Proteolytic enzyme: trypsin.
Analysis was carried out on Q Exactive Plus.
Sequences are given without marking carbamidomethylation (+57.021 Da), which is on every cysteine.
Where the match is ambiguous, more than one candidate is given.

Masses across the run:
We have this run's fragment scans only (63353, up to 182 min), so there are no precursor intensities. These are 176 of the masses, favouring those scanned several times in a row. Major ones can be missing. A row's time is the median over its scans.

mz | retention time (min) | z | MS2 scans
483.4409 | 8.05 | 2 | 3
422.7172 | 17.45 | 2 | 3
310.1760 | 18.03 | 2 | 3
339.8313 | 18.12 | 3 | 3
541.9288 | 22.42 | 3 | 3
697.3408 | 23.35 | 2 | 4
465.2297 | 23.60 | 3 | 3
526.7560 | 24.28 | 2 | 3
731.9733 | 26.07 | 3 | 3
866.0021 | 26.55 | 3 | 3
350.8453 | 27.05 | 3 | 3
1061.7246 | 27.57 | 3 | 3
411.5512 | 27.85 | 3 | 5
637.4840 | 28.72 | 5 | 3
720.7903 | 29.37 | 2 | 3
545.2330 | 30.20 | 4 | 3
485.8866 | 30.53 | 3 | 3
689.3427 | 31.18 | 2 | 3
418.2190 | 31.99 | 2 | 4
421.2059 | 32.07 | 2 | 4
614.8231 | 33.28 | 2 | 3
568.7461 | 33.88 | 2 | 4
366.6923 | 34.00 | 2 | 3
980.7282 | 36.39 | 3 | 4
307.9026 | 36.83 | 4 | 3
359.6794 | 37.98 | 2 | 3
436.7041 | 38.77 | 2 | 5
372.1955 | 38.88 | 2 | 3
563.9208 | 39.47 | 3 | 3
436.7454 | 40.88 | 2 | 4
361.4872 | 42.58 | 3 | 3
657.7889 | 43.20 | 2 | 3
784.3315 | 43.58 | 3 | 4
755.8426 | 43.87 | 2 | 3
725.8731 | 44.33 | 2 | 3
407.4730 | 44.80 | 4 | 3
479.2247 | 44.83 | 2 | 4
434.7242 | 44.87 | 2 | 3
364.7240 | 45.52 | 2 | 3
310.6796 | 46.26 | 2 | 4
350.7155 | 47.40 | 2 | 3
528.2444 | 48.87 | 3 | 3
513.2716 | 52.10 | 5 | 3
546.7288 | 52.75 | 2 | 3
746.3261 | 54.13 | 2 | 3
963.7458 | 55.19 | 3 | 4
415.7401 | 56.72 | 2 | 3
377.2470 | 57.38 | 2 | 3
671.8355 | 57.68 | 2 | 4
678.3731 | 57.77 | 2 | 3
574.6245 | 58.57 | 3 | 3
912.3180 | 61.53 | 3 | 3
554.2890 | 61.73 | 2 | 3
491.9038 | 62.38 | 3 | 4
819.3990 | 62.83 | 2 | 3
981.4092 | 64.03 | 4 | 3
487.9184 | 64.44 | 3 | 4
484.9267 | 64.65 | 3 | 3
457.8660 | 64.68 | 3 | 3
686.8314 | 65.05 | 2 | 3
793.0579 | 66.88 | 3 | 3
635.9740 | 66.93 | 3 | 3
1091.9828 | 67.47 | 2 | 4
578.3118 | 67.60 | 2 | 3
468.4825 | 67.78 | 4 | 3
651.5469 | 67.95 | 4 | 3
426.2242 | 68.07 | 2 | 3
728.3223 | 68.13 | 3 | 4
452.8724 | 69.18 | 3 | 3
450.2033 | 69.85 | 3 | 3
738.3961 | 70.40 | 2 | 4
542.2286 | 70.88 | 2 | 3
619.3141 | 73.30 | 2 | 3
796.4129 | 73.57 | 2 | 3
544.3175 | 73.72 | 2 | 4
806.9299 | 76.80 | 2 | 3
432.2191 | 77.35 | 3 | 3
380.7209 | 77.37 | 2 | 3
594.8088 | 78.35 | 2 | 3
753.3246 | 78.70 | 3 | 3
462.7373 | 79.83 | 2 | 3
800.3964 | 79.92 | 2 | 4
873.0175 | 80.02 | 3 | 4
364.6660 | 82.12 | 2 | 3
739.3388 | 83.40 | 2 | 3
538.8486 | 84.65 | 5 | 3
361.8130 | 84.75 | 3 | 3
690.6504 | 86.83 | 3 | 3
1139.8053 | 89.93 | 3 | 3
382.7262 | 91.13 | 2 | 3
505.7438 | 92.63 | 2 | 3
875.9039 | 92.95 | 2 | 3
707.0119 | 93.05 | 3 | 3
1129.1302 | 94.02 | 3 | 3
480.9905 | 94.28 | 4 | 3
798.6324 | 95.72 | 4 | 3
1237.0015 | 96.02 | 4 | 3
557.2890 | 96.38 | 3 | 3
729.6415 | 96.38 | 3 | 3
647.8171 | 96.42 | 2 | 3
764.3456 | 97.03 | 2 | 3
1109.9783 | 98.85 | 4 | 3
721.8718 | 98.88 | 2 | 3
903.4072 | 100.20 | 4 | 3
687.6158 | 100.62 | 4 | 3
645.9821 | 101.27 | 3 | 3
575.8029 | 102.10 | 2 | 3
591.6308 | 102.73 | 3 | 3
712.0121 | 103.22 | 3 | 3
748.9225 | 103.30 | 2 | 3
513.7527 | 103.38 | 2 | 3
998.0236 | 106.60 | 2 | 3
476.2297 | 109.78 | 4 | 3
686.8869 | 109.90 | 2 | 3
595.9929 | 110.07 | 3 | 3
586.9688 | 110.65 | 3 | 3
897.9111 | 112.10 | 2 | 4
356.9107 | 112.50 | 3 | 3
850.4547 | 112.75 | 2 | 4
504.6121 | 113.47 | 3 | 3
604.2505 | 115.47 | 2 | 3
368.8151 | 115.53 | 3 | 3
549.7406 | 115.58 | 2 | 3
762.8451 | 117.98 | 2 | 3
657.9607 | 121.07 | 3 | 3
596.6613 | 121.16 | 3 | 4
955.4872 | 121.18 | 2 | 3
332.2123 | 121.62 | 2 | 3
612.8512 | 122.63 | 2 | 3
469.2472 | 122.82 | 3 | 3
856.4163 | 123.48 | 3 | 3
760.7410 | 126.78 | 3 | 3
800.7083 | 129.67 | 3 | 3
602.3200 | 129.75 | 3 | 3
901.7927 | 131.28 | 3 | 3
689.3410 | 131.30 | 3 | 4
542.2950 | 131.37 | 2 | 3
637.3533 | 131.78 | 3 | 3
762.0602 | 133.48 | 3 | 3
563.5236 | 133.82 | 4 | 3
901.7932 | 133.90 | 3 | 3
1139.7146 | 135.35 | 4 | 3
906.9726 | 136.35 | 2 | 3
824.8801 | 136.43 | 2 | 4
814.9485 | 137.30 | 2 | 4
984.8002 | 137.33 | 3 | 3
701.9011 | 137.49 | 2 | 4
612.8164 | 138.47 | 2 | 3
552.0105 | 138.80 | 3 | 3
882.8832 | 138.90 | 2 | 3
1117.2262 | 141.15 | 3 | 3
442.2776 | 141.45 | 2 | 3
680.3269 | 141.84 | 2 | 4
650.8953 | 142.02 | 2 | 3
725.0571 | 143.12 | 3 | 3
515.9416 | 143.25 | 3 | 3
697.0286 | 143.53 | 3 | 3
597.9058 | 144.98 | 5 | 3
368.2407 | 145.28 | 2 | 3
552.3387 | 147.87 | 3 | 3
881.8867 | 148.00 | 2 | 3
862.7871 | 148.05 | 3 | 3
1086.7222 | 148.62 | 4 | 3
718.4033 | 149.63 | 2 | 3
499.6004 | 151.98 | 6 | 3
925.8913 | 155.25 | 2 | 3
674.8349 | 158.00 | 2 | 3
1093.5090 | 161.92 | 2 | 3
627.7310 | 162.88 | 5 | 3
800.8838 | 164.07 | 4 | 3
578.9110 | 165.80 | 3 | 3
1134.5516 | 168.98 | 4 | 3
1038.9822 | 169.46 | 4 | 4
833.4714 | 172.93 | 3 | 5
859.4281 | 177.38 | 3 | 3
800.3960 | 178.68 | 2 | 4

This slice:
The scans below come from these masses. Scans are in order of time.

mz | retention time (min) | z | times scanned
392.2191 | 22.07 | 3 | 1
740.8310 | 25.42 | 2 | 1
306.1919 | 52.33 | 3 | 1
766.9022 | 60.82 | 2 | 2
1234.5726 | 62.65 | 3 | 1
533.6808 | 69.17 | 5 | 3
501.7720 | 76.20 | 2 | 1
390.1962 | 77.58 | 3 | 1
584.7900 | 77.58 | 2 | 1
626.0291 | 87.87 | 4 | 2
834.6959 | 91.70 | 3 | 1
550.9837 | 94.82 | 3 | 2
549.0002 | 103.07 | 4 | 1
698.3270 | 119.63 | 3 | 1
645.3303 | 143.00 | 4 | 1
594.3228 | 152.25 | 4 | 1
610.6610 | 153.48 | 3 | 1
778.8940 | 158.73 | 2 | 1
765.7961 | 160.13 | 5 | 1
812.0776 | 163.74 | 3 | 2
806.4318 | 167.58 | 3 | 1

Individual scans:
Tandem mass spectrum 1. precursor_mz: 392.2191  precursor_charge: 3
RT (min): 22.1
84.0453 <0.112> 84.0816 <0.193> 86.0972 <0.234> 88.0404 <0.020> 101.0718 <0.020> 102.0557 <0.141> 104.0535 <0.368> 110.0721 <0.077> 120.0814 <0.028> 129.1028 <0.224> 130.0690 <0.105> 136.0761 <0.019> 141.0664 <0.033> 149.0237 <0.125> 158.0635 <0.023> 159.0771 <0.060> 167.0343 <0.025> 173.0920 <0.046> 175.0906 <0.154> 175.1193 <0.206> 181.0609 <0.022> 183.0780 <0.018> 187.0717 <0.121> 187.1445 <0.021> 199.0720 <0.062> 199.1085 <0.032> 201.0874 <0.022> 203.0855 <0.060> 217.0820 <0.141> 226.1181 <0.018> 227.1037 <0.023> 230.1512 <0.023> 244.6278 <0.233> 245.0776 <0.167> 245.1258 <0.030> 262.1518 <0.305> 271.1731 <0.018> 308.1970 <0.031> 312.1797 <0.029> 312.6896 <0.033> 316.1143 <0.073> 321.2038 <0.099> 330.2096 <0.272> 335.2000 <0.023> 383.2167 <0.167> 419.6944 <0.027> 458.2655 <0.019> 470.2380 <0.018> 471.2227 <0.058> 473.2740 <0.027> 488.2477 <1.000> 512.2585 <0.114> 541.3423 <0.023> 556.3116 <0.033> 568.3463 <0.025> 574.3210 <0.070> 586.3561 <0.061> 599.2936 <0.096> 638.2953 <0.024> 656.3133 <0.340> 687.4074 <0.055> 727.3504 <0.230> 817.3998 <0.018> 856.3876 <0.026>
Matched peaks: 175.1193 is y1 +R; 262.1518 is y2 +S; 488.2477 is y4 +PE; 244.6278 is y4²⁺; 817.3998 is y7 +DTL; 230.1512 is b2 +TK; 473.2740 is b4 +KD; 574.3210 is b5 +T; 687.4074 is b6 +L; 245.1258 is y2-NH3; 470.2380 is y4-H2O; 471.2227 is y4-NH3; 556.3116 is b5-H2O; 335.2000 is b6-H2O²⁺; 458.2655 is internal KDTL; 84.0453 is imm. E-H2O; 84.0816 is imm. K-NH3; 86.0972 is imm. L/I; 88.0404 is imm. D; 102.0557 is imm. E
ID: TKKDTLPESR
Certainty: high
Probably co-isolated: MADEAGSEAHR (3+), giving 203.0855 is b2; 312.1797 is y2; 383.2167 is y3; 512.2585 is y4; 599.2936 is y5; 656.3133 is y6; 727.3504 is y7; 856.3876 is y8

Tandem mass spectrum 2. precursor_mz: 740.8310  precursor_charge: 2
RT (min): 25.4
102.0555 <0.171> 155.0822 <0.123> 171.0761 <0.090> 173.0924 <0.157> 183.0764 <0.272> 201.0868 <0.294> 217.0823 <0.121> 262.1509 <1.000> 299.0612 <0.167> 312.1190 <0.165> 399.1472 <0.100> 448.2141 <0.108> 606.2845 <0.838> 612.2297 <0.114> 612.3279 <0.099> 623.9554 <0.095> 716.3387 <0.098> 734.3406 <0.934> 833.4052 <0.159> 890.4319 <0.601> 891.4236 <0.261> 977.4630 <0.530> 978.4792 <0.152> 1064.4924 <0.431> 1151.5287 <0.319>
Matched peaks: 262.1509 is y2 +SR; 448.2141 is y4 +AD; 606.2845 is y6 +GT; 734.3406 is y7 +Q; 833.4052 is y8 +V; 890.4319 is y9 +G; 977.4630 is y10 +S; 1064.4924 is y11 +S; 1151.5287 is y12 +S; 201.0868 is b2 +EA; 183.0764 is b2-H2O; 312.1190 is b3-H2O; 399.1472 is b4-H2O; 102.0555 is a1; 173.0924 is a2; 217.0823 is internal ES
ID: EAESSSGVQGTADSR
Certainty: high

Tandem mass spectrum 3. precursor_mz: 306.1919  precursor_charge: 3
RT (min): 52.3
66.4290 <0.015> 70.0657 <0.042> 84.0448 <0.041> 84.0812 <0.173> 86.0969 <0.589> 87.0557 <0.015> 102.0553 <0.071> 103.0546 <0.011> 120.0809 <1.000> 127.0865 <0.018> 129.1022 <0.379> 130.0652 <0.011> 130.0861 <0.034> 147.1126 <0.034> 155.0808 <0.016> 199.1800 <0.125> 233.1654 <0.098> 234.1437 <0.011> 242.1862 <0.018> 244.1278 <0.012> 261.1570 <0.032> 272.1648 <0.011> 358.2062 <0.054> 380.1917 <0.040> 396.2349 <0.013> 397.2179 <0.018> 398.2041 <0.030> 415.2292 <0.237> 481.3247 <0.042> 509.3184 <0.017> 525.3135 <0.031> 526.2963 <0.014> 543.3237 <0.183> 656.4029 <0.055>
Matched peaks: 147.1126 is y1 +K; 358.2062 is y3 +PN; 415.2292 is y4 +G; 543.3237 is y5 +K; 272.1648 is y5²⁺; 261.1570 is b2 +FL; 656.4029 is b6; 129.1022 is y1-H2O; 130.0861 is y1-NH3; 244.1278 is y2-NH3; 397.2179 is y4-H2O; 398.2041 is y4-NH3; 526.2963 is y5-NH3; 233.1654 is a2; 127.0865 is internal GP-CO; 155.0808 is internal GP; 242.1862 is internal LK; 70.0657 is imm. P; 84.0812 is imm. K-NH3; 86.0969 is imm. L/I; 87.0557 is imm. N; 120.0809 is imm. F
ID: FLLKGPNK
Certainty: high

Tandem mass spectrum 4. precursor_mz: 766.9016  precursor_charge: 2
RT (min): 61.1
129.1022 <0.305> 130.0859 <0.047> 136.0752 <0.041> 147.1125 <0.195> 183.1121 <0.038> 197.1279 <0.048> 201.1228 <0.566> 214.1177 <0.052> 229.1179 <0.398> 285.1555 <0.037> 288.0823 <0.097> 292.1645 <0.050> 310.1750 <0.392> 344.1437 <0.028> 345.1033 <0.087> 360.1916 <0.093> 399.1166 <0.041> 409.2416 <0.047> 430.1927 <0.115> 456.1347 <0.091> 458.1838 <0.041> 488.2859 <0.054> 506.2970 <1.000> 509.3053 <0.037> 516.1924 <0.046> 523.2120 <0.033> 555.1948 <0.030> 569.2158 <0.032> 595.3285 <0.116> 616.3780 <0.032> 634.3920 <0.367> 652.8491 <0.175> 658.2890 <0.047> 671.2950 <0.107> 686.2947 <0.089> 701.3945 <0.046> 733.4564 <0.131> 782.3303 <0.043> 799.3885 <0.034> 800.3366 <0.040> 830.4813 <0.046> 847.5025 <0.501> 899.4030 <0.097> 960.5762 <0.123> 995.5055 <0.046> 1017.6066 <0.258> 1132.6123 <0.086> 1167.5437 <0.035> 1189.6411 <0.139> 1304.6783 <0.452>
Matched peaks: 147.1125 is y1 +K; 310.1750 is y2 +Y; 409.2416 is y3 +V; 506.2970 is y4 +P; 634.3920 is y5 +K; 733.4564 is y6 +V; 847.5025 is y7 +N; 960.5762 is y8 +I; 1017.6066 is y9 +G; 509.3053 is y9²⁺; 1189.6411 is y11 +GD; 595.3285 is y11²⁺; 1304.6783 is y12 +N[Deamidated]; 652.8491 is y12²⁺; 229.1179 is b2 +VE; 344.1437 is b3 +N[Deamidated]; 516.1924 is b5 +GD; 686.2947 is b7 +GI; 800.3366 is b8 +N; 899.4030 is b9 +V; 129.1022 is y1-H2O; 130.0859 is y1-NH3; 292.1645 is y2-H2O; 488.2859 is y4-H2O; 830.4813 is y7-NH3; 555.1948 is b6-H2O; 782.3303 is b8-H2O; 201.1228 is a2; 197.1279 is internal PV; 214.1177 is internal NV; 285.1555 is internal GIN; 288.0823 is internal N[Deamidated]GD; 345.1033 is internal N[Deamidated]GDG; 360.1916 is internal PVY; 136.0752 is imm. Y
ID: VEN[Deamidated]GDGINVKPVYK
Certainty: low
Close rivals: VEN[Deamidated]GDGLNVKPVYK (low)

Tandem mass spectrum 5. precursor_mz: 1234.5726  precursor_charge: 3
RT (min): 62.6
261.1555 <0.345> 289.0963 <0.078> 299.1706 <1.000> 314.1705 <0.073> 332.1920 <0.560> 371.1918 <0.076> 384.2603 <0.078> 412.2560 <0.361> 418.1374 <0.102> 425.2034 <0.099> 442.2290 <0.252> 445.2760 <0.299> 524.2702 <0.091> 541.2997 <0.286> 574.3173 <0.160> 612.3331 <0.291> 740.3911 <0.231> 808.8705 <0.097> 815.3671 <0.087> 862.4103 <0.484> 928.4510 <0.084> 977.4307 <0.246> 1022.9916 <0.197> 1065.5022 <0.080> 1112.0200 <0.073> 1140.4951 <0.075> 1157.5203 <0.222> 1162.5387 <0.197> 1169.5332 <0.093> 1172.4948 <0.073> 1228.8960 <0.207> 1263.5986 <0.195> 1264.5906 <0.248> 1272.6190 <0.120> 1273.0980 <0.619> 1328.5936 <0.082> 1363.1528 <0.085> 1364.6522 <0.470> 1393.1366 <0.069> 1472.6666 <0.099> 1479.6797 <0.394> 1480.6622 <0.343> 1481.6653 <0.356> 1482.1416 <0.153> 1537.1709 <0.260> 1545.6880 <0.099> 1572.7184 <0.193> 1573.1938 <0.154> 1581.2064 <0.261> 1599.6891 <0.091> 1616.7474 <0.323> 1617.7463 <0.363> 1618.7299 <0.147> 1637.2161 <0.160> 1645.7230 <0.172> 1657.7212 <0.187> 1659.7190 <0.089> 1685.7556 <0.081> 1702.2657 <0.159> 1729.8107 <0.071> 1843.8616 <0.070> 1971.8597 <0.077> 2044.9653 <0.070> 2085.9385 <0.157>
Matched peaks: 261.1555 is y2 +NK; 332.1920 is y3 +A; 445.2760 is y4 +I; 574.3173 is y5 +E; 862.4103 is y7 +CQ; 977.4307 is y8 +D; 1162.5387 is y10 +GK; 1263.5986 is y11 +T; 1364.6522 is y12 +T; 1479.6797 is y13 +D; 1616.7474 is y14 +H; 808.8705 is y14²⁺; 1729.8107 is y15 +I; 2044.9653 is y18 +SVQ[Deamidated]; 1022.9916 is y18²⁺; 1273.0980 is y22²⁺; 1481.6653 is y25²⁺ +CQE; 1545.6880 is y26²⁺ +Q; 1581.2064 is y27²⁺ +A; 1645.7230 is y28²⁺ +E; 1702.2657 is y29²⁺ +L; 299.1706 is b3 +VAQ; 412.2560 is b4 +L; 541.2997 is b5 +E; 612.3331 is b6 +A; 740.3911 is b7 +Q; 1157.5203 is b10 +CQE; 1657.7212 is b14; 1843.8616 is b16 +SV; 2085.9385 is b18 +Q[Deamidated]I; 1112.0200 is b19²⁺ +H; 1169.5332 is b20²⁺ +D; 1363.1528 is b24²⁺; 1685.7556 is b29²⁺; 1599.6891 is y14-NH3; 1264.5906 is y22-NH3²⁺; 1328.5936 is y23-H2O²⁺; 1393.1366 is y24-NH3²⁺; 1472.6666 is y25-H2O²⁺; 1537.1709 is y26-NH3²⁺; 1572.7184 is y27-NH3²⁺; 1637.2161 is y28-NH3²⁺; 524.2702 is b5-NH3; 1140.4951 is b10-NH3; 384.2603 is a4; 1228.8960 is parent-NH3³⁺; 289.0963 is internal QC; 314.1705 is internal LEA; 371.1918 is internal QLE; 418.1374 is internal CQE; 442.2290 is internal AQLE; 1617.7463 is y14 iso1
ID: VAQLEAQCQEPCKDSVQ[Deamidated]IHDTTGKDCQEIANK
Certainty: fairly high

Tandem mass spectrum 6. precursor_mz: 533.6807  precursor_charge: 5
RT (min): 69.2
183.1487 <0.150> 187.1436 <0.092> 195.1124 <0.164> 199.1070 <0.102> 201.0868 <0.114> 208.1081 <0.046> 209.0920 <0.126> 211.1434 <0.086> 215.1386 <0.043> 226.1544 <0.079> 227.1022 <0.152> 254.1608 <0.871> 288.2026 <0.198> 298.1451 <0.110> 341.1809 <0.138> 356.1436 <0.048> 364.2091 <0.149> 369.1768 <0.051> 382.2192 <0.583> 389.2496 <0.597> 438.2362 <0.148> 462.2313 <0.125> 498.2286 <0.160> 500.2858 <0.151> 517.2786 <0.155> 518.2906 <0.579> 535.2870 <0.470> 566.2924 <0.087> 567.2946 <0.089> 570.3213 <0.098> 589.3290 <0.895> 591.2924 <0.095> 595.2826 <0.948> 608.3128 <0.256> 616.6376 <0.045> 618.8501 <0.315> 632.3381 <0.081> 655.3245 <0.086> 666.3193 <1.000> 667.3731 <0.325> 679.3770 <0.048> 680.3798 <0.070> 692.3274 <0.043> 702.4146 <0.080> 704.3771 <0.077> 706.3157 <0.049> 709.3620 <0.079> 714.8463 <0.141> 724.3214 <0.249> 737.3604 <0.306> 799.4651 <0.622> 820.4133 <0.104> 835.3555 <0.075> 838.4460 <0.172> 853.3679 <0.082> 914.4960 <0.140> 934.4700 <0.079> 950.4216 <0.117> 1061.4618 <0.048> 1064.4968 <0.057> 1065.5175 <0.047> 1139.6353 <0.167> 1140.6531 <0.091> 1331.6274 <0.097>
Matched peaks: 288.2026 is y2 +IR; 389.2496 is y3 +T; 518.2906 is y4 +E; 589.3290 is y5 +A; 702.4146 is y6 +L; 799.4651 is y7 +P; 914.4960 is y8 +D; 1139.6353 is y10 +PK; 570.3213 is y10²⁺; 618.8501 is y11²⁺ +P; 667.3731 is y12²⁺ +P; 254.1608 is b2 +RP; 382.2192 is b3 +Q; 608.3128 is b5 +PE; 737.3604 is b6 +E; 369.1768 is b6²⁺; 1331.6274 is b11; 666.3193 is b11²⁺; 714.8463 is b12²⁺ +P; 500.2858 is y4-H2O; 364.2091 is b3-H2O; 591.2924 is b5-NH3; 709.3620 is a6; 183.1487 is internal PL-CO; 187.1436 is internal TI-CO; 195.1124 is internal PP; 199.1070 is internal PE-CO; 201.0868 is internal AE; 209.0920 is internal PE-H2O; 211.1434 is internal PL; 215.1386 is internal TI; 226.1544 is internal PK; 227.1022 is internal PE; 341.1809 is internal PKD; 356.1436 is internal PEE; 438.2362 is internal PPKD; 498.2286 is internal PRED; 535.2870 is internal PPPKD; 595.2826 is internal PPRED; 632.3381 is internal PPPKDP
ID: RPQPEEPPREDPPPKDPLAETIR
Certainty: high

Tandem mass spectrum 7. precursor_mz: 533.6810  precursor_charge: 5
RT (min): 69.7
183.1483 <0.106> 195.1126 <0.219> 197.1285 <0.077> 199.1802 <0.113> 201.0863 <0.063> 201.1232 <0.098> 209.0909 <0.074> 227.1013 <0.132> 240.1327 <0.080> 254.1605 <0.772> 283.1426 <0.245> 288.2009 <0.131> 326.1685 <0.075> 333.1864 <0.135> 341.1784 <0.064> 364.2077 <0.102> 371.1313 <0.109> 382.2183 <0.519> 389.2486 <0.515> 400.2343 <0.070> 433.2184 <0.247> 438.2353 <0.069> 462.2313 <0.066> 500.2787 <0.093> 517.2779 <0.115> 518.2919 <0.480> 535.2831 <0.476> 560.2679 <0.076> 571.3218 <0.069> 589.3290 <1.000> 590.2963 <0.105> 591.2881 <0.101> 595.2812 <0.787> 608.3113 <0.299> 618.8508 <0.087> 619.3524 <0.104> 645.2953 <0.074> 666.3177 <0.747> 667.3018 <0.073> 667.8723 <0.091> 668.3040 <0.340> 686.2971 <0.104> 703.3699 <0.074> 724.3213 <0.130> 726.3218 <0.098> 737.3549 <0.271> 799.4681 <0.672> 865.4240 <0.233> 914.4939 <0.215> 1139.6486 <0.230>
The same precursor as scan 6. Recurring here: that scan's y2, y3, y4, y5, y7, y8, y10 and y11²⁺.
Matched peaks: 288.2009 is y2 +IR; 389.2486 is y3 +T; 518.2919 is y4 +E; 589.3290 is y5 +A; 799.4681 is y7 +PL; 400.2343 is y7²⁺; 914.4939 is y8 +D; 1139.6486 is y10 +PK; 618.8508 is y11²⁺ +P; 254.1605 is b2 +RP; 382.2183 is b3 +Q; 608.3113 is b5 +PE; 737.3549 is b6 +E; 666.3177 is b11²⁺; 500.2787 is y4-H2O; 571.3218 is y5-H2O; 364.2077 is b3-H2O; 590.2963 is b5-H2O; 591.2881 is b5-NH3; 535.2831 is b9-H2O²⁺; 195.1126 is internal PP; 201.0863 is internal AE; 209.0909 is internal PE-H2O; 227.1013 is internal PE; 326.1685 is internal DPL; 341.1784 is internal PKD; 438.2353 is internal PPKD; 595.2812 is internal PPRED; 619.3524 is y11²⁺ iso1
ID: RPQPEEPPREDPPPKDPLAETIR
Certainty: high

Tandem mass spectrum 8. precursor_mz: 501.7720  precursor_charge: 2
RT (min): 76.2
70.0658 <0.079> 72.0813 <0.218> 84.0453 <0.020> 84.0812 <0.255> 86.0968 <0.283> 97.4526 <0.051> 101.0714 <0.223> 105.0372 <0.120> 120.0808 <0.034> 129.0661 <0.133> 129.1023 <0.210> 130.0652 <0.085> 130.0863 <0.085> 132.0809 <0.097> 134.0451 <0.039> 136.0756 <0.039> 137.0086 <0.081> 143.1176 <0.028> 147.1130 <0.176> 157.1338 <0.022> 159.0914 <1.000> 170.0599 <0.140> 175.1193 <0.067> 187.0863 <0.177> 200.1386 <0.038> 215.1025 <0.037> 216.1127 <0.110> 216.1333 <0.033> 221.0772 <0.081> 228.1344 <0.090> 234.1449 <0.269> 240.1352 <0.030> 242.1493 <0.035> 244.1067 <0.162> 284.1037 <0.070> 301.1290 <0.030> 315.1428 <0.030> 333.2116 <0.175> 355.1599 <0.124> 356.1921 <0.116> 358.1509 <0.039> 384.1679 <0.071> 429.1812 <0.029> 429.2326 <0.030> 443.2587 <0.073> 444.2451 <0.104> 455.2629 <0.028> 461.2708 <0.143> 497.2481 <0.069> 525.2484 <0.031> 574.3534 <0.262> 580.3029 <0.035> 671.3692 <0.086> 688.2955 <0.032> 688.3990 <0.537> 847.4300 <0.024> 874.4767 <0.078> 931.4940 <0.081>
Matched peaks: 147.1130 is y1 +K; 234.1449 is y2 +S; 333.2116 is y3 +V; 461.2708 is y4 +Q; 574.3534 is y5 +L; 688.3990 is y6 +N; 874.4767 is y7 +W; 931.4940 is y8 +G; 129.0661 is b2 +AG; 315.1428 is b3 +W; 429.1812 is b4 +N; 129.1023 is y1-H2O; 130.0863 is y1-NH3; 216.1333 is y2-H2O; 443.2587 is y4-H2O; 444.2451 is y4-NH3; 671.3692 is y6-NH3; 429.2326 is y7-NH3²⁺; 525.2484 is b5-NH3; 101.0714 is a2; 200.1386 is internal NL-CO; 216.1127 is internal GW-CO; 228.1344 is internal NL; 242.1493 is internal LQ; 244.1067 is internal GW; 301.1290 is internal WN; 356.1921 is internal NLQ; 358.1509 is internal GWN; 455.2629 is internal NLQV; 72.0813 is imm. V; 84.0453 is imm. Q-NH3; 84.0812 is imm. K-NH3; 86.0968 is imm. L/I; 159.0914 is imm. W
ID: AGWNLQVSK
Certainty: high

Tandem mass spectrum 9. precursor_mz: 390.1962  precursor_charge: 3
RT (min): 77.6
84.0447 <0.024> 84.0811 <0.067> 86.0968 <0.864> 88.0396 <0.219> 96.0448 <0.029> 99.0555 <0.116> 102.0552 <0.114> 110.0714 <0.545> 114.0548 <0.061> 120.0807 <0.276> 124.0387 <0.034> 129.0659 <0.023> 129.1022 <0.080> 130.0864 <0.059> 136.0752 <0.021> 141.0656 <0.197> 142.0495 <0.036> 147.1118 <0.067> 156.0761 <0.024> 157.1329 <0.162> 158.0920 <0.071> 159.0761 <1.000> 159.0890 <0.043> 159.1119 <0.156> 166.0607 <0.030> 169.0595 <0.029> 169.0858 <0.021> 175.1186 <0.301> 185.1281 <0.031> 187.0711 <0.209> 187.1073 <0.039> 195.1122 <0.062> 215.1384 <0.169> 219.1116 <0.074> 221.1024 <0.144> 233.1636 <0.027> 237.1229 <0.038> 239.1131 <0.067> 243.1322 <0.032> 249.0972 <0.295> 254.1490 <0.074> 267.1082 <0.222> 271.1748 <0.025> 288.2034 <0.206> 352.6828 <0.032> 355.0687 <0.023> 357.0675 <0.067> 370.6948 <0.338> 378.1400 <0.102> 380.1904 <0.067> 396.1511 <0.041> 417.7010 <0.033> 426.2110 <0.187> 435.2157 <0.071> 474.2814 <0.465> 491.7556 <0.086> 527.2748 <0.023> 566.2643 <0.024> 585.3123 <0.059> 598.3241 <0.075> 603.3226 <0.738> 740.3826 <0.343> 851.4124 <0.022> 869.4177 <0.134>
Matched peaks: 175.1186 is y1 +R; 288.2034 is y2 +I; 474.2814 is y3 +W; 603.3226 is y4 +E; 740.3826 is y5 +H; 370.6948 is y5²⁺; 869.4177 is y6 +E; 435.2157 is y6²⁺; 491.7556 is y7²⁺ +L; 527.2748 is y8²⁺ +A; 187.0711 is b2 +DA; 158.0920 is y1-NH3; 271.1748 is y2-NH3; 585.3123 is y4-H2O; 851.4124 is y6-H2O; 426.2110 is y6-H2O²⁺; 169.0595 is b2-H2O; 88.0396 is a1; 159.0761 is a2; 157.1329 is internal AL-CO; 185.1281 is internal AL; 215.1384 is internal LE-CO; 239.1131 is internal EH-CO; 243.1322 is internal LE; 249.0972 is internal EH-H2O; 267.1082 is internal EH; 378.1400 is internal EHE-H2O; 380.1904 is internal LEH; 396.1511 is internal EHE; 84.0447 is imm. E-H2O; 86.0968 is imm. L/I; 102.0552 is imm. E; 110.0714 is imm. H; 159.0890 is imm. W
ID: DALEHEWIR
Certainty: high

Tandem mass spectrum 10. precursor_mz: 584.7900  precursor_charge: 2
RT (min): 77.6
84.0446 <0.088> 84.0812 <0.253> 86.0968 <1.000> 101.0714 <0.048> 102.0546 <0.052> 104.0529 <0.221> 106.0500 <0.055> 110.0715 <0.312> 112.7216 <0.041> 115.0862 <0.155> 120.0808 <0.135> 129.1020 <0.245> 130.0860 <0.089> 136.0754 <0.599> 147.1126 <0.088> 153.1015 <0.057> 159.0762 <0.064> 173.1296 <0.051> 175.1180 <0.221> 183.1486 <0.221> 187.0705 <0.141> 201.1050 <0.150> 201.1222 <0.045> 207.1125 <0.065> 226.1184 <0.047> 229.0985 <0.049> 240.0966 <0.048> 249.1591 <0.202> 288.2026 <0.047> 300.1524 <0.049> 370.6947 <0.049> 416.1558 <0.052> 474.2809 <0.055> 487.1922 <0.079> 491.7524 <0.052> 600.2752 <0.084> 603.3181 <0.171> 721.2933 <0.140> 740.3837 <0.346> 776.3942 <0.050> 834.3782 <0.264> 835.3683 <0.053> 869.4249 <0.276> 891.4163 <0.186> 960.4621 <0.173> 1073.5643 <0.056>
The same neutral mass as scan 9, at another charge and at about the same time. Recurring here: scan 9's y1, y2, y3, y4, y5, y5²⁺, y6 and y7²⁺.
Matched peaks: 175.1180 is y1 +R; 288.2026 is y2 +I; 474.2809 is y3 +W; 603.3181 is y4 +E; 740.3837 is y5 +H; 370.6947 is y5²⁺; 869.4249 is y6 +E; 491.7524 is y7²⁺ +L; 187.0705 is b2 +DA; 300.1524 is b3 +L; 159.0762 is a2; 84.0446 is imm. E-H2O; 86.0968 is imm. L/I; 102.0546 is imm. E; 110.0715 is imm. H
ID: DALEHEWIR
Certainty: high

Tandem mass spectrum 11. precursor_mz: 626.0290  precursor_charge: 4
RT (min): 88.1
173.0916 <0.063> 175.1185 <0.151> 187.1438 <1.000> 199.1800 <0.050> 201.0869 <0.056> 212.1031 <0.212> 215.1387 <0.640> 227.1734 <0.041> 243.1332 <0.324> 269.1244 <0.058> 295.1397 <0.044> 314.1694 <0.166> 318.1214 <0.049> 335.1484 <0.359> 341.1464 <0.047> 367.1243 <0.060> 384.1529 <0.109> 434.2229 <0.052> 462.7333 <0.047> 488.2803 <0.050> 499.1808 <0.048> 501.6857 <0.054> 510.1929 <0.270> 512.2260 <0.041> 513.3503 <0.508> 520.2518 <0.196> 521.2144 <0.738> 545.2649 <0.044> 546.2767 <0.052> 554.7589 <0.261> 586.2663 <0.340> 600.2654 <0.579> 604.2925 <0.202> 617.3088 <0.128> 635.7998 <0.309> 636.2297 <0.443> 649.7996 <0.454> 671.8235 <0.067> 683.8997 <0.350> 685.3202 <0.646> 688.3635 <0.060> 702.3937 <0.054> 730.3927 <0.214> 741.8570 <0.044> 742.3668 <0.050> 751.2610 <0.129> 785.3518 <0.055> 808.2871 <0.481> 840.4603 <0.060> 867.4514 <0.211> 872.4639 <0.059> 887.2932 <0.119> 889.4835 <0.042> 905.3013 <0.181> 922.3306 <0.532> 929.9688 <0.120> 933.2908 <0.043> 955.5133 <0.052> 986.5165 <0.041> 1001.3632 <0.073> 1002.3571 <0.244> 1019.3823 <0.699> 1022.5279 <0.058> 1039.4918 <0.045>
Matched peaks: 175.1185 is y1 +R; 335.1484 is y2 +C; 521.2144 is y4 +GE; 636.2297 is y5 +D; 751.2610 is y6 +D; 808.2871 is y7 +G; 922.3306 is y8 +N; 1019.3823 is y9 +P; 510.1929 is y9²⁺; 617.3088 is b5; 730.3927 is b6 +L; 867.4514 is b7 +H; 434.2229 is b7²⁺; 462.7333 is b8²⁺ +G; 1039.4918 is b9 +D; 520.2518 is b9²⁺; 600.2654 is b10²⁺ +C; 649.7996 is b11²⁺ +V; 685.3202 is b12²⁺ +A; 741.8570 is b13²⁺ +L; 318.1214 is y2-NH3; 905.3013 is y8-NH3; 1001.3632 is y9-H2O; 1002.3571 is y9-NH3; 501.6857 is y9-NH3²⁺; 269.1244 is b2-NH3; 702.3937 is a6; 212.1031 is internal PN; 384.1529 is internal PNGD; 499.1808 is internal PNGDD
ID: ERFPSLHGDCVALPNGDDGECR
Certainty: high

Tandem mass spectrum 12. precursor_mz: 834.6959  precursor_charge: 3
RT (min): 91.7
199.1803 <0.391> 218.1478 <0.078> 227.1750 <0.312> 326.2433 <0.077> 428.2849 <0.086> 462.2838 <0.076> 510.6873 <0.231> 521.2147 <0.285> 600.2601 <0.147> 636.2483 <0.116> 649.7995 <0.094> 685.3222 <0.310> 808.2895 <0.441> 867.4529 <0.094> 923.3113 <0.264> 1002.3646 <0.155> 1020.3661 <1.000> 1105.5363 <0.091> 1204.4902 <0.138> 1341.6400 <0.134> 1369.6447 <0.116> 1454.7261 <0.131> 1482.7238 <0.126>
Compared with scan 11, this peptide measures about 0.98 Da heavier. Recurring here: that scan's b7, b10²⁺, b11²⁺, b12²⁺, y4 and y7. Moved by the same mass, divided by the ion's charge: scan 11's y8 to 923.3113, y9 to 1020.3661, y9²⁺ to 510.6873.
Matched peaks: 521.2147 is y4; 636.2483 is y5 +D; 808.2895 is y7 +GD; 923.3113 is y8 +N[Deamidated]; 1020.3661 is y9 +P; 510.6873 is y9²⁺; 1204.4902 is y11 +AL; 867.4529 is b7; 600.2601 is b10²⁺ +GDC; 649.7995 is b11²⁺ +V; 1369.6447 is b12 +A; 685.3222 is b12²⁺; 1482.7238 is b13 +L; 1002.3646 is y9-H2O; 1341.6400 is a12; 1454.7261 is a13
ID: ERFPSLHGDCVALPN[Deamidated]GDDGECR
Certainty: fairly high

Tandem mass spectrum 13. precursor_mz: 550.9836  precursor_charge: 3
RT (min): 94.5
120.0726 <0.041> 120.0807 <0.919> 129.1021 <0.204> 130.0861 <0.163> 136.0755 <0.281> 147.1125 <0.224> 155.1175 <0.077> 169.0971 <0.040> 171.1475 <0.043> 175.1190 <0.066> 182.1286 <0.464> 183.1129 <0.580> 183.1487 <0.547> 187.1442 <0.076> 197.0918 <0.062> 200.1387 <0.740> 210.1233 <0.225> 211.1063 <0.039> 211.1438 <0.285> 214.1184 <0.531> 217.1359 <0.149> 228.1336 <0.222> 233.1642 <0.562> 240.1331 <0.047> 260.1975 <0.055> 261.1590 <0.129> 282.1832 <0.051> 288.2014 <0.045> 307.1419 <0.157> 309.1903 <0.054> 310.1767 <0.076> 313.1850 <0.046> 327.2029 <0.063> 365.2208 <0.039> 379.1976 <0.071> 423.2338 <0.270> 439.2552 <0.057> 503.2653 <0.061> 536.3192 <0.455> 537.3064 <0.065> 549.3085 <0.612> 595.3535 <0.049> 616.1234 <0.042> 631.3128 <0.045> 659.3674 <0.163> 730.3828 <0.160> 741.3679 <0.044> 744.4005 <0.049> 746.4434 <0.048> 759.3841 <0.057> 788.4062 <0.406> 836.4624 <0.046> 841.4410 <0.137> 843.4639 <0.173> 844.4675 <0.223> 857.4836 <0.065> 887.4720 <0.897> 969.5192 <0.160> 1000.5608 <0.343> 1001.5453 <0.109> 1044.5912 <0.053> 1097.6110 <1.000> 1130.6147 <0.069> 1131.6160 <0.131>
Matched peaks: 147.1125 is y1 +K; 307.1419 is y2 +C; 503.2653 is y4 +PV; 659.3674 is y5 +R; 788.4062 is y6 +E; 887.4720 is y7 +V; 1000.5608 is y8 +I; 1097.6110 is y9 +P; 549.3085 is y9²⁺; 228.1336 is b2 +QV; 327.2029 is b3 +V; 129.1021 is y1-H2O; 130.0861 is y1-NH3; 210.1233 is b2-H2O; 211.1063 is b2-NH3; 309.1903 is b3-H2O; 310.1767 is b3-NH3; 423.2338 is b4-H2O; 536.3192 is b5-H2O; 537.3064 is b5-NH3; 746.4434 is b7-H2O; 744.4005 is b13-NH3²⁺; 200.1387 is a2; 183.1487 is internal LP-CO; 211.1438 is internal LP; 214.1184 is internal VN; 313.1850 is internal VVN; 439.2552 is internal PIVE; 595.3535 is internal PIVER
ID: QVVNLPIVERPVCK
Certainty: fairly high
Close rivals: QVVNLPLVERPVCK (very low)

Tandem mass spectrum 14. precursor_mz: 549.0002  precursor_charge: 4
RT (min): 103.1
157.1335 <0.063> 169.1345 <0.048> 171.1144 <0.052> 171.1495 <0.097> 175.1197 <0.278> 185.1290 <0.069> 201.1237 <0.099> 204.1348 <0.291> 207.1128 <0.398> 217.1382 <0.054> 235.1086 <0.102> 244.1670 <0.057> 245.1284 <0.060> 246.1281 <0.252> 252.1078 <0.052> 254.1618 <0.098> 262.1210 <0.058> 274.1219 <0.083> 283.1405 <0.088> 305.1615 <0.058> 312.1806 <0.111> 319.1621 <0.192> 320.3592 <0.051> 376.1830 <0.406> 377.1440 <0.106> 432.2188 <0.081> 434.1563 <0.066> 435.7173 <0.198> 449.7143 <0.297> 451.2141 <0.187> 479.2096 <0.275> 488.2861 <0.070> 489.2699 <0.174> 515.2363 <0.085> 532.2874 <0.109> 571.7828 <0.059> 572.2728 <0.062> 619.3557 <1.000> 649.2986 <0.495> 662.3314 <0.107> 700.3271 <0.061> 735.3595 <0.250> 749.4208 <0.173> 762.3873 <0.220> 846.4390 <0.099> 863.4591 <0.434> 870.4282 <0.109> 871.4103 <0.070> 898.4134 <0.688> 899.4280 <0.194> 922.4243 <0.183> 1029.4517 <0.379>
Matched peaks: 204.1348 is y2 +GK; 319.1621 is y3 +N[Deamidated]; 376.1830 is y4 +G; 489.2699 is y5 +L; 649.2986 is y6 +C; 762.3873 is y7 +L; 922.4243 is y8 +C; 254.1618 is b2 +RP; 735.3595 is b7; 898.4134 is b8 +Y; 449.7143 is b8²⁺; 1029.4517 is b9 +M; 515.2363 is b9²⁺; 571.7828 is b10²⁺ +L; 870.4282 is a8; 171.1144 is internal LG; 246.1281 is internal CL-CO; 274.1219 is internal CL; 434.1563 is internal CLC
ID: RPHETGGYMLECLCLGN[Deamidated]GK
Certainty: high

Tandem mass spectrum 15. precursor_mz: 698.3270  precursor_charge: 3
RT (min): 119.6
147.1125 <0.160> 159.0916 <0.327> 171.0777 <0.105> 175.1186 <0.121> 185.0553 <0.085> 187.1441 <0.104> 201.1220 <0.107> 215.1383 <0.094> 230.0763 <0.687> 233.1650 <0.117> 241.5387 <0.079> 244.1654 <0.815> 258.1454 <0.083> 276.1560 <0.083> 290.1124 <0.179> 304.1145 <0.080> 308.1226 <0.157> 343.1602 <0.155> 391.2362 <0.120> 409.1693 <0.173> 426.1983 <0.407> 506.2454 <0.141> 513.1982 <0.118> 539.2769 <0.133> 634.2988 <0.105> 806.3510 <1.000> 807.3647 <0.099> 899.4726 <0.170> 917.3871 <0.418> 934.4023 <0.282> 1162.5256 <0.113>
Matched peaks: 147.1125 is y1 +K; 276.1560 is y2 +E; 506.2454 is y4 +TE; 634.2988 is y5 +Q; 806.3510 is y7 +GD; 934.4023 is y8 +Q; 1162.5256 is y10 +DL; 230.0763 is b2 +DN; 343.1602 is b3 +L; 258.1454 is y2-H2O; 917.3871 is y8-NH3; 426.1983 is b4-H2O; 539.2769 is b5-H2O; 187.1441 is internal LT-CO; 215.1383 is internal LT; 304.1145 is internal TSD; 159.0916 is imm. W
ID: DNLTLWTSDLQGDQTEEK
Certainty: high

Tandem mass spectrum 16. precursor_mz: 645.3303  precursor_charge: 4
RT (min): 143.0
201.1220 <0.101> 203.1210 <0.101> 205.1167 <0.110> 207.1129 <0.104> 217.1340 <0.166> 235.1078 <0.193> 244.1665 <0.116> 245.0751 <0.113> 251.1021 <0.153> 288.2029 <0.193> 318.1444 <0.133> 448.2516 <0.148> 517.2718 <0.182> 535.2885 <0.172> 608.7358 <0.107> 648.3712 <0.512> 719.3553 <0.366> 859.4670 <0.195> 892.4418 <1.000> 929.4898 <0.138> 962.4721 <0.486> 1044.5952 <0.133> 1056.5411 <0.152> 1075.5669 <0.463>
Matched peaks: 719.3553 is y6; 962.4721 is y8 +DK; 1075.5669 is y9 +I; 448.2516 is b4; 535.2885 is b5 +S; 648.3712 is b6 +L; 892.4418 is b8 +ED; 517.2718 is b5-H2O; 201.1220 is internal SL; 207.1129 is internal SF-CO; 235.1078 is internal SF; 245.0751 is internal ED
ID: KGYVSLEDYTSFLIDKESENIK
Certainty: fairly high

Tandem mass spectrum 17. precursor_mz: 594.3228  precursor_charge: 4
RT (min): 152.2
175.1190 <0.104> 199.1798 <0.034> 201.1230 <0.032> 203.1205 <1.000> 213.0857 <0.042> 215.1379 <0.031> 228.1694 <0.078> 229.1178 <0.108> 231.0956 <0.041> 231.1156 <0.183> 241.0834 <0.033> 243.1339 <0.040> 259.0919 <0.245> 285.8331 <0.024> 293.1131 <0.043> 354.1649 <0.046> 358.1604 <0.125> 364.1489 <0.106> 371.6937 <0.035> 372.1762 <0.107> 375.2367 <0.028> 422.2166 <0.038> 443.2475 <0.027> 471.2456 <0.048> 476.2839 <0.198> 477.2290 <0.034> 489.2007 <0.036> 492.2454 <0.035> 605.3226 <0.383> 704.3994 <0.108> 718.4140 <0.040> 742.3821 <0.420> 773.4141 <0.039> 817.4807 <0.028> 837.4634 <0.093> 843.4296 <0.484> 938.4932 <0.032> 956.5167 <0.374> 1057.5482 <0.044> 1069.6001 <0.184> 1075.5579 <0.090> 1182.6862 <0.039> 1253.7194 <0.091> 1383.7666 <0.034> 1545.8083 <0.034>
Matched peaks: 175.1190 is y1 +R; 375.2367 is y3 +SI; 476.2839 is y4 +T; 605.3226 is y5 +E; 742.3821 is y6 +H; 371.6937 is y6²⁺; 843.4296 is y7 +T; 422.2166 is y7²⁺; 956.5167 is y8 +L; 1069.6001 is y9 +L; 1182.6862 is y10 +L; 1253.7194 is y11 +A; 1545.8083 is y13 +YE; 773.4141 is y13²⁺; 837.4634 is y14²⁺ +K; 231.1156 is b2 +MV; 489.2007 is b4 +EE; 938.4932 is y8-H2O; 203.1205 is a2; 201.1230 is internal SI; 213.0857 is internal ET-H2O; 215.1379 is internal LT; 228.1694 is internal VK; 229.1178 is internal VE; 231.0956 is internal ET; 241.0834 is internal EE-H2O; 243.1339 is internal EI; 259.0919 is internal EE; 293.1131 is internal YE; 354.1649 is internal EEI-H2O; 358.1604 is internal VEE; 364.1489 is internal YEA; 372.1762 is internal EEI; 471.2456 is internal VEEI; 492.2454 is internal KYEA
ID: MVEEIVKYEALLLTHETSIR
Certainty: high

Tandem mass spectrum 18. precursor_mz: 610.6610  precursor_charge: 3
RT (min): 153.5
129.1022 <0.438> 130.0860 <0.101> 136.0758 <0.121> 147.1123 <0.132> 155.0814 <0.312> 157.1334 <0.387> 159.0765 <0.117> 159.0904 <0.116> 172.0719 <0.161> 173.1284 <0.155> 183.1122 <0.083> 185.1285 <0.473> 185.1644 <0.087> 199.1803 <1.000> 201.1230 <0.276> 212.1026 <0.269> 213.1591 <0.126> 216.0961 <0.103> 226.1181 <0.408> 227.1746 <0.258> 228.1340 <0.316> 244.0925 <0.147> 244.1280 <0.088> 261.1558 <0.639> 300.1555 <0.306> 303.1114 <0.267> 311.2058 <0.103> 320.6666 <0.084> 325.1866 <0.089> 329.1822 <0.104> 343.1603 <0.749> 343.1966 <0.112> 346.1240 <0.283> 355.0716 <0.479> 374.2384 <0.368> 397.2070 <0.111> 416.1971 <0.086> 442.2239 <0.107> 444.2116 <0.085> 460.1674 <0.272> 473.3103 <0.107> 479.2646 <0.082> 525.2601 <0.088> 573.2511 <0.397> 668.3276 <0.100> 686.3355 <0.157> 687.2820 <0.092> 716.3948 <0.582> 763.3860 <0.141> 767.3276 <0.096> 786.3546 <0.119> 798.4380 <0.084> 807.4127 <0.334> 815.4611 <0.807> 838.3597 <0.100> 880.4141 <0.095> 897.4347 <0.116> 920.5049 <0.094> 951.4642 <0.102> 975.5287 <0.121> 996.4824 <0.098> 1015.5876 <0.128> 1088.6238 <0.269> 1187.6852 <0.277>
Matched peaks: 147.1123 is y1 +K; 261.1558 is y2 +N; 374.2384 is y3 +I; 473.3103 is y4 +V; 716.3948 is y6 +NE; 815.4611 is y7 +V; 1015.5876 is y9 +TV; 228.1340 is b2 +IN; 329.1822 is b3 +T; 444.2116 is b4 +D; 573.2511 is b5 +E; 686.3355 is b6 +I; 129.1022 is y1-H2O; 130.0860 is y1-NH3; 244.1280 is y2-NH3; 798.4380 is y7-NH3; 668.3276 is b6-H2O; 897.4347 is b8-H2O; 325.1866 is internal IQT-H2O; 343.1603 is internal VNE; 343.1966 is internal IQT; 346.1240 is internal TDE; 460.1674 is internal NTDE
ID: INTDEIQTVVNEVINK as its M+1 isotope
Certainty: high

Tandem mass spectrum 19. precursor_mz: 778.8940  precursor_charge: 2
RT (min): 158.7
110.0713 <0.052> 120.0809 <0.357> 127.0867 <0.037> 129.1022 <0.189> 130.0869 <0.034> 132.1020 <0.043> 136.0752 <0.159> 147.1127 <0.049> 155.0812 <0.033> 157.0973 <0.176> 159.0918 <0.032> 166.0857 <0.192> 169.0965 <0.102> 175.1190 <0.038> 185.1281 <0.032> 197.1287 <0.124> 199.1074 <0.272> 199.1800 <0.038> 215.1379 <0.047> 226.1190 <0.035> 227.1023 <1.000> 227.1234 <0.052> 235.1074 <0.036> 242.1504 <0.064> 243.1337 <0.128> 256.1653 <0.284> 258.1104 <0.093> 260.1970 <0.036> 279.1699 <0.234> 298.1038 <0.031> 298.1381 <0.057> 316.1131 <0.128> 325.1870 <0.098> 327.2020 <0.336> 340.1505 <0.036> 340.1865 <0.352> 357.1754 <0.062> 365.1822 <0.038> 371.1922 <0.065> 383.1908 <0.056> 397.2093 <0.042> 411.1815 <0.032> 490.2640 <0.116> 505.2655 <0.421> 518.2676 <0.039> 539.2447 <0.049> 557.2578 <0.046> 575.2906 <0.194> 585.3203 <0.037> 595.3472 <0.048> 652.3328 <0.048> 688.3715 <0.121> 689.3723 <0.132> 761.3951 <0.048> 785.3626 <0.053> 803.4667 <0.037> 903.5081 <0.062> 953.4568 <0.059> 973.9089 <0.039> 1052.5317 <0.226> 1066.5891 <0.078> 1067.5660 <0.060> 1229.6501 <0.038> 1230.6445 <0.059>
Matched peaks: 166.0857 is y1 +F; 279.1699 is y2 +L; 505.2655 is y4 +PE; 316.1131 is b3 +EGE; 557.2578 is b5 +LQ; 785.3626 is b7 +LD; 953.4568 is b9 +PA; 1052.5317 is b10 +V; 298.1038 is b3-H2O; 411.1815 is b4-H2O; 539.2447 is b5-H2O; 652.3328 is b6-H2O; 340.1865 is internal PEL; 357.1754 is internal QLD; 371.1922 is internal ELQ; 383.1908 is internal DPAV; 397.2093 is internal LDPA; 120.0809 is imm. F
ID: EGELQLDPAVPELF
Certainty: high

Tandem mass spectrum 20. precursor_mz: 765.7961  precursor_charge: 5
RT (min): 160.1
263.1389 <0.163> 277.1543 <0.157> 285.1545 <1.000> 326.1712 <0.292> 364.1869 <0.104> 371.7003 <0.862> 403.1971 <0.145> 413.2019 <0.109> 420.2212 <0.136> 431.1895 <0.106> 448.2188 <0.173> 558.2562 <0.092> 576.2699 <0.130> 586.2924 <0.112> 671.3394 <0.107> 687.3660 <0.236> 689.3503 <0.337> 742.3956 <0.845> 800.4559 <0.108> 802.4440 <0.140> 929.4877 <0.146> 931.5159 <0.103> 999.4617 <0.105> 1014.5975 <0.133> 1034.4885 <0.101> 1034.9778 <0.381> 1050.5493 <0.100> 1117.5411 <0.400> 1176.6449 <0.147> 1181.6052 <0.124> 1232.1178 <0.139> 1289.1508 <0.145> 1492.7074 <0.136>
Matched peaks: 742.3956 is y6; 371.7003 is y6²⁺; 671.3394 is y11²⁺; 1117.5411 is y18²⁺; 1181.6052 is y19²⁺ +K; 1232.1178 is y20²⁺ +T; 285.1545 is b3 +ANV; 448.2188 is b4 +Y; 431.1895 is b4-NH3; 420.2212 is a4; 263.1389 is internal VY; 277.1543 is internal YI; 326.1712 is internal IPD; 364.1869 is internal ISY; 413.2019 is internal PDIS; 576.2699 is internal PDISY; 689.3503 is internal PDISYI
ID: ANVYIPDISYIITKPEYFLNEIKNEDPENARR
Certainty: low

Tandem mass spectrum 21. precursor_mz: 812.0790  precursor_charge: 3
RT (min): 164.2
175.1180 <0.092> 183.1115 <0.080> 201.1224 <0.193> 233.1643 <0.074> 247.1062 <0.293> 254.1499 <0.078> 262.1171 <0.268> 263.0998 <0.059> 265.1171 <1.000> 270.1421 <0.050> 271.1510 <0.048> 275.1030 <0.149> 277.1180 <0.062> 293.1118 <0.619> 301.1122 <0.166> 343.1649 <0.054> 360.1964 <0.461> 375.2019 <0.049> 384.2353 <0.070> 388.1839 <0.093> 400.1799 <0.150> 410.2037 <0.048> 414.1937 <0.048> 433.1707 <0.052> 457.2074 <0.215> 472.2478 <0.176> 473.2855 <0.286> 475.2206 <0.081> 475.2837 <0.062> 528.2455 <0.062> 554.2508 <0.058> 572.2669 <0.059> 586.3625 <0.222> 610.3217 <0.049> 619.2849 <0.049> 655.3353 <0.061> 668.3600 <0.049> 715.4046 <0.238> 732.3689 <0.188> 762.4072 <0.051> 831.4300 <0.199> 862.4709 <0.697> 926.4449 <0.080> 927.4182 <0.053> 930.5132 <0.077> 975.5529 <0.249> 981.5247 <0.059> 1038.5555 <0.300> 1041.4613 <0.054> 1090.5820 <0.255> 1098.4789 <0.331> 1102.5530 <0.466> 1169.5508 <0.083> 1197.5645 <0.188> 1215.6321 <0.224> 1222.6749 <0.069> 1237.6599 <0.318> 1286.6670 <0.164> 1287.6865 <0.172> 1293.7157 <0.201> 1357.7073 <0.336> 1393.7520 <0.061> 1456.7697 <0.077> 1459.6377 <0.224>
Matched peaks: 472.2478 is y4; 619.2849 is y5 +M[Oxidation]; 732.3689 is y6 +L; 831.4300 is y7 +V; 930.5132 is y8 +V; 1102.5530 is y10 +GD; 1215.6321 is y11 +L; 1286.6670 is y12 +A; 1357.7073 is y13 +A; 1456.7697 is y14 +V; 293.1118 is b2 +EY; 981.5247 is y9-CH4SO; 1038.5555 is y10-CH4SO; 1222.6749 is y12-CH4SO; 1293.7157 is y13-CH4SO; 275.1030 is b2-H2O; 388.1839 is b3-H2O; 475.2206 is b4-H2O; 265.1171 is a2; 360.1964 is internal VLM[Oxidation]
ID: EYISAIDN[Deamidated]AVAALGDVVLM[Oxidation]HTSK
Certainty: medium
Close rivals: EYISAIDNAVAALGDVVLM[Oxidation]HTSK as its M+1 isotope (very low)

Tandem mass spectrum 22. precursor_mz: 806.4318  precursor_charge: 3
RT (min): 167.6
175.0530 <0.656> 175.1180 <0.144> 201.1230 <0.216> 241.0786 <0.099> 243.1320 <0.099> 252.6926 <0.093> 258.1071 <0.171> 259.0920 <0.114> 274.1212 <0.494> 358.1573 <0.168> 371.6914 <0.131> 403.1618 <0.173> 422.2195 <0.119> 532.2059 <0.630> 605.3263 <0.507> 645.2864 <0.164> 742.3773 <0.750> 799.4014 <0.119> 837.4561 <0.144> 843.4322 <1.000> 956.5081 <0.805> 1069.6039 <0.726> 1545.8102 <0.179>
Against scan 17, this peptide measures about 43.01 Da heavier. Recurring here: that scan's y6, y6²⁺, y7, y7²⁺, y8, y9, y13 and y14²⁺. Shifted by that mass: that scan's b2 to 274.1212, b4 to 532.2059.
Matched peaks: 175.1180 is y1 +R; 605.3263 is y5; 742.3773 is y6 +H; 371.6914 is y6²⁺; 843.4322 is y7 +T; 422.2195 is y7²⁺; 956.5081 is y8 +L; 1069.6039 is y9 +L; 1545.8102 is y13; 837.4561 is y14²⁺ +K; 175.0530 is b1 +[Carbamyl]-M; 274.1212 is b2 +V; 403.1618 is b3 +E; 532.2059 is b4 +E; 645.2864 is b5 +I; 201.1230 is internal SI; 241.0786 is internal EE-H2O; 243.1320 is internal EI; 259.0920 is internal EE; 358.1573 is internal VEE
ID: [Carbamyl]-MVEEIVKYEALLLTHETSIR
Certainty: fairly high

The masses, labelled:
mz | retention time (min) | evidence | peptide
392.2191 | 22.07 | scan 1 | TKKDTLPESR
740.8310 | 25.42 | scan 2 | EAESSSGVQGTADSR
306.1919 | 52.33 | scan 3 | FLLKGPNK
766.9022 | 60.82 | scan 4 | VEN[Deamidated]GDGINVKPVYK (I or L uncertain)
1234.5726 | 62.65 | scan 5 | VAQLEAQCQEPCKDSVQ[Deamidated]IHDTTGKDCQEIANK
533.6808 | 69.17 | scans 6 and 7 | RPQPEEPPREDPPPKDPLAETIR
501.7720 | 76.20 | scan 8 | AGWNLQVSK
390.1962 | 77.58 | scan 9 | DALEHEWIR
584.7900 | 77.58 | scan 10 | DALEHEWIR
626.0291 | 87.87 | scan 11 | ERFPSLHGDCVALPNGDDGECR
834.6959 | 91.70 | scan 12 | ERFPSLHGDCVALPN[Deamidated]GDDGECR
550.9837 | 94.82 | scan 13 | QVVNLPIVERPVCK
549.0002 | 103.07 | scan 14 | RPHETGGYMLECLCLGN[Deamidated]GK
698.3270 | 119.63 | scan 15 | DNLTLWTSDLQGDQTEEK
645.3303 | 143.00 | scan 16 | KGYVSLEDYTSFLIDKESENIK
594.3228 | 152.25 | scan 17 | MVEEIVKYEALLLTHETSIR
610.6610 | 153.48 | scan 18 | INTDEIQTVVNEVINK as its M+1 isotope
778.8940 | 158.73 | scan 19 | EGELQLDPAVPELF
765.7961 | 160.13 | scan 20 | ANVYIPDISYIITKPEYFLNEIKNEDPENARR (uncertain)
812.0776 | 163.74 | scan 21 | EYISAIDN[Deamidated]AVAALGDVVLM[Oxidation]HTSK (uncertain)
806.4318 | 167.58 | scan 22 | [Carbamyl]-MVEEIVKYEALLLTHETSIR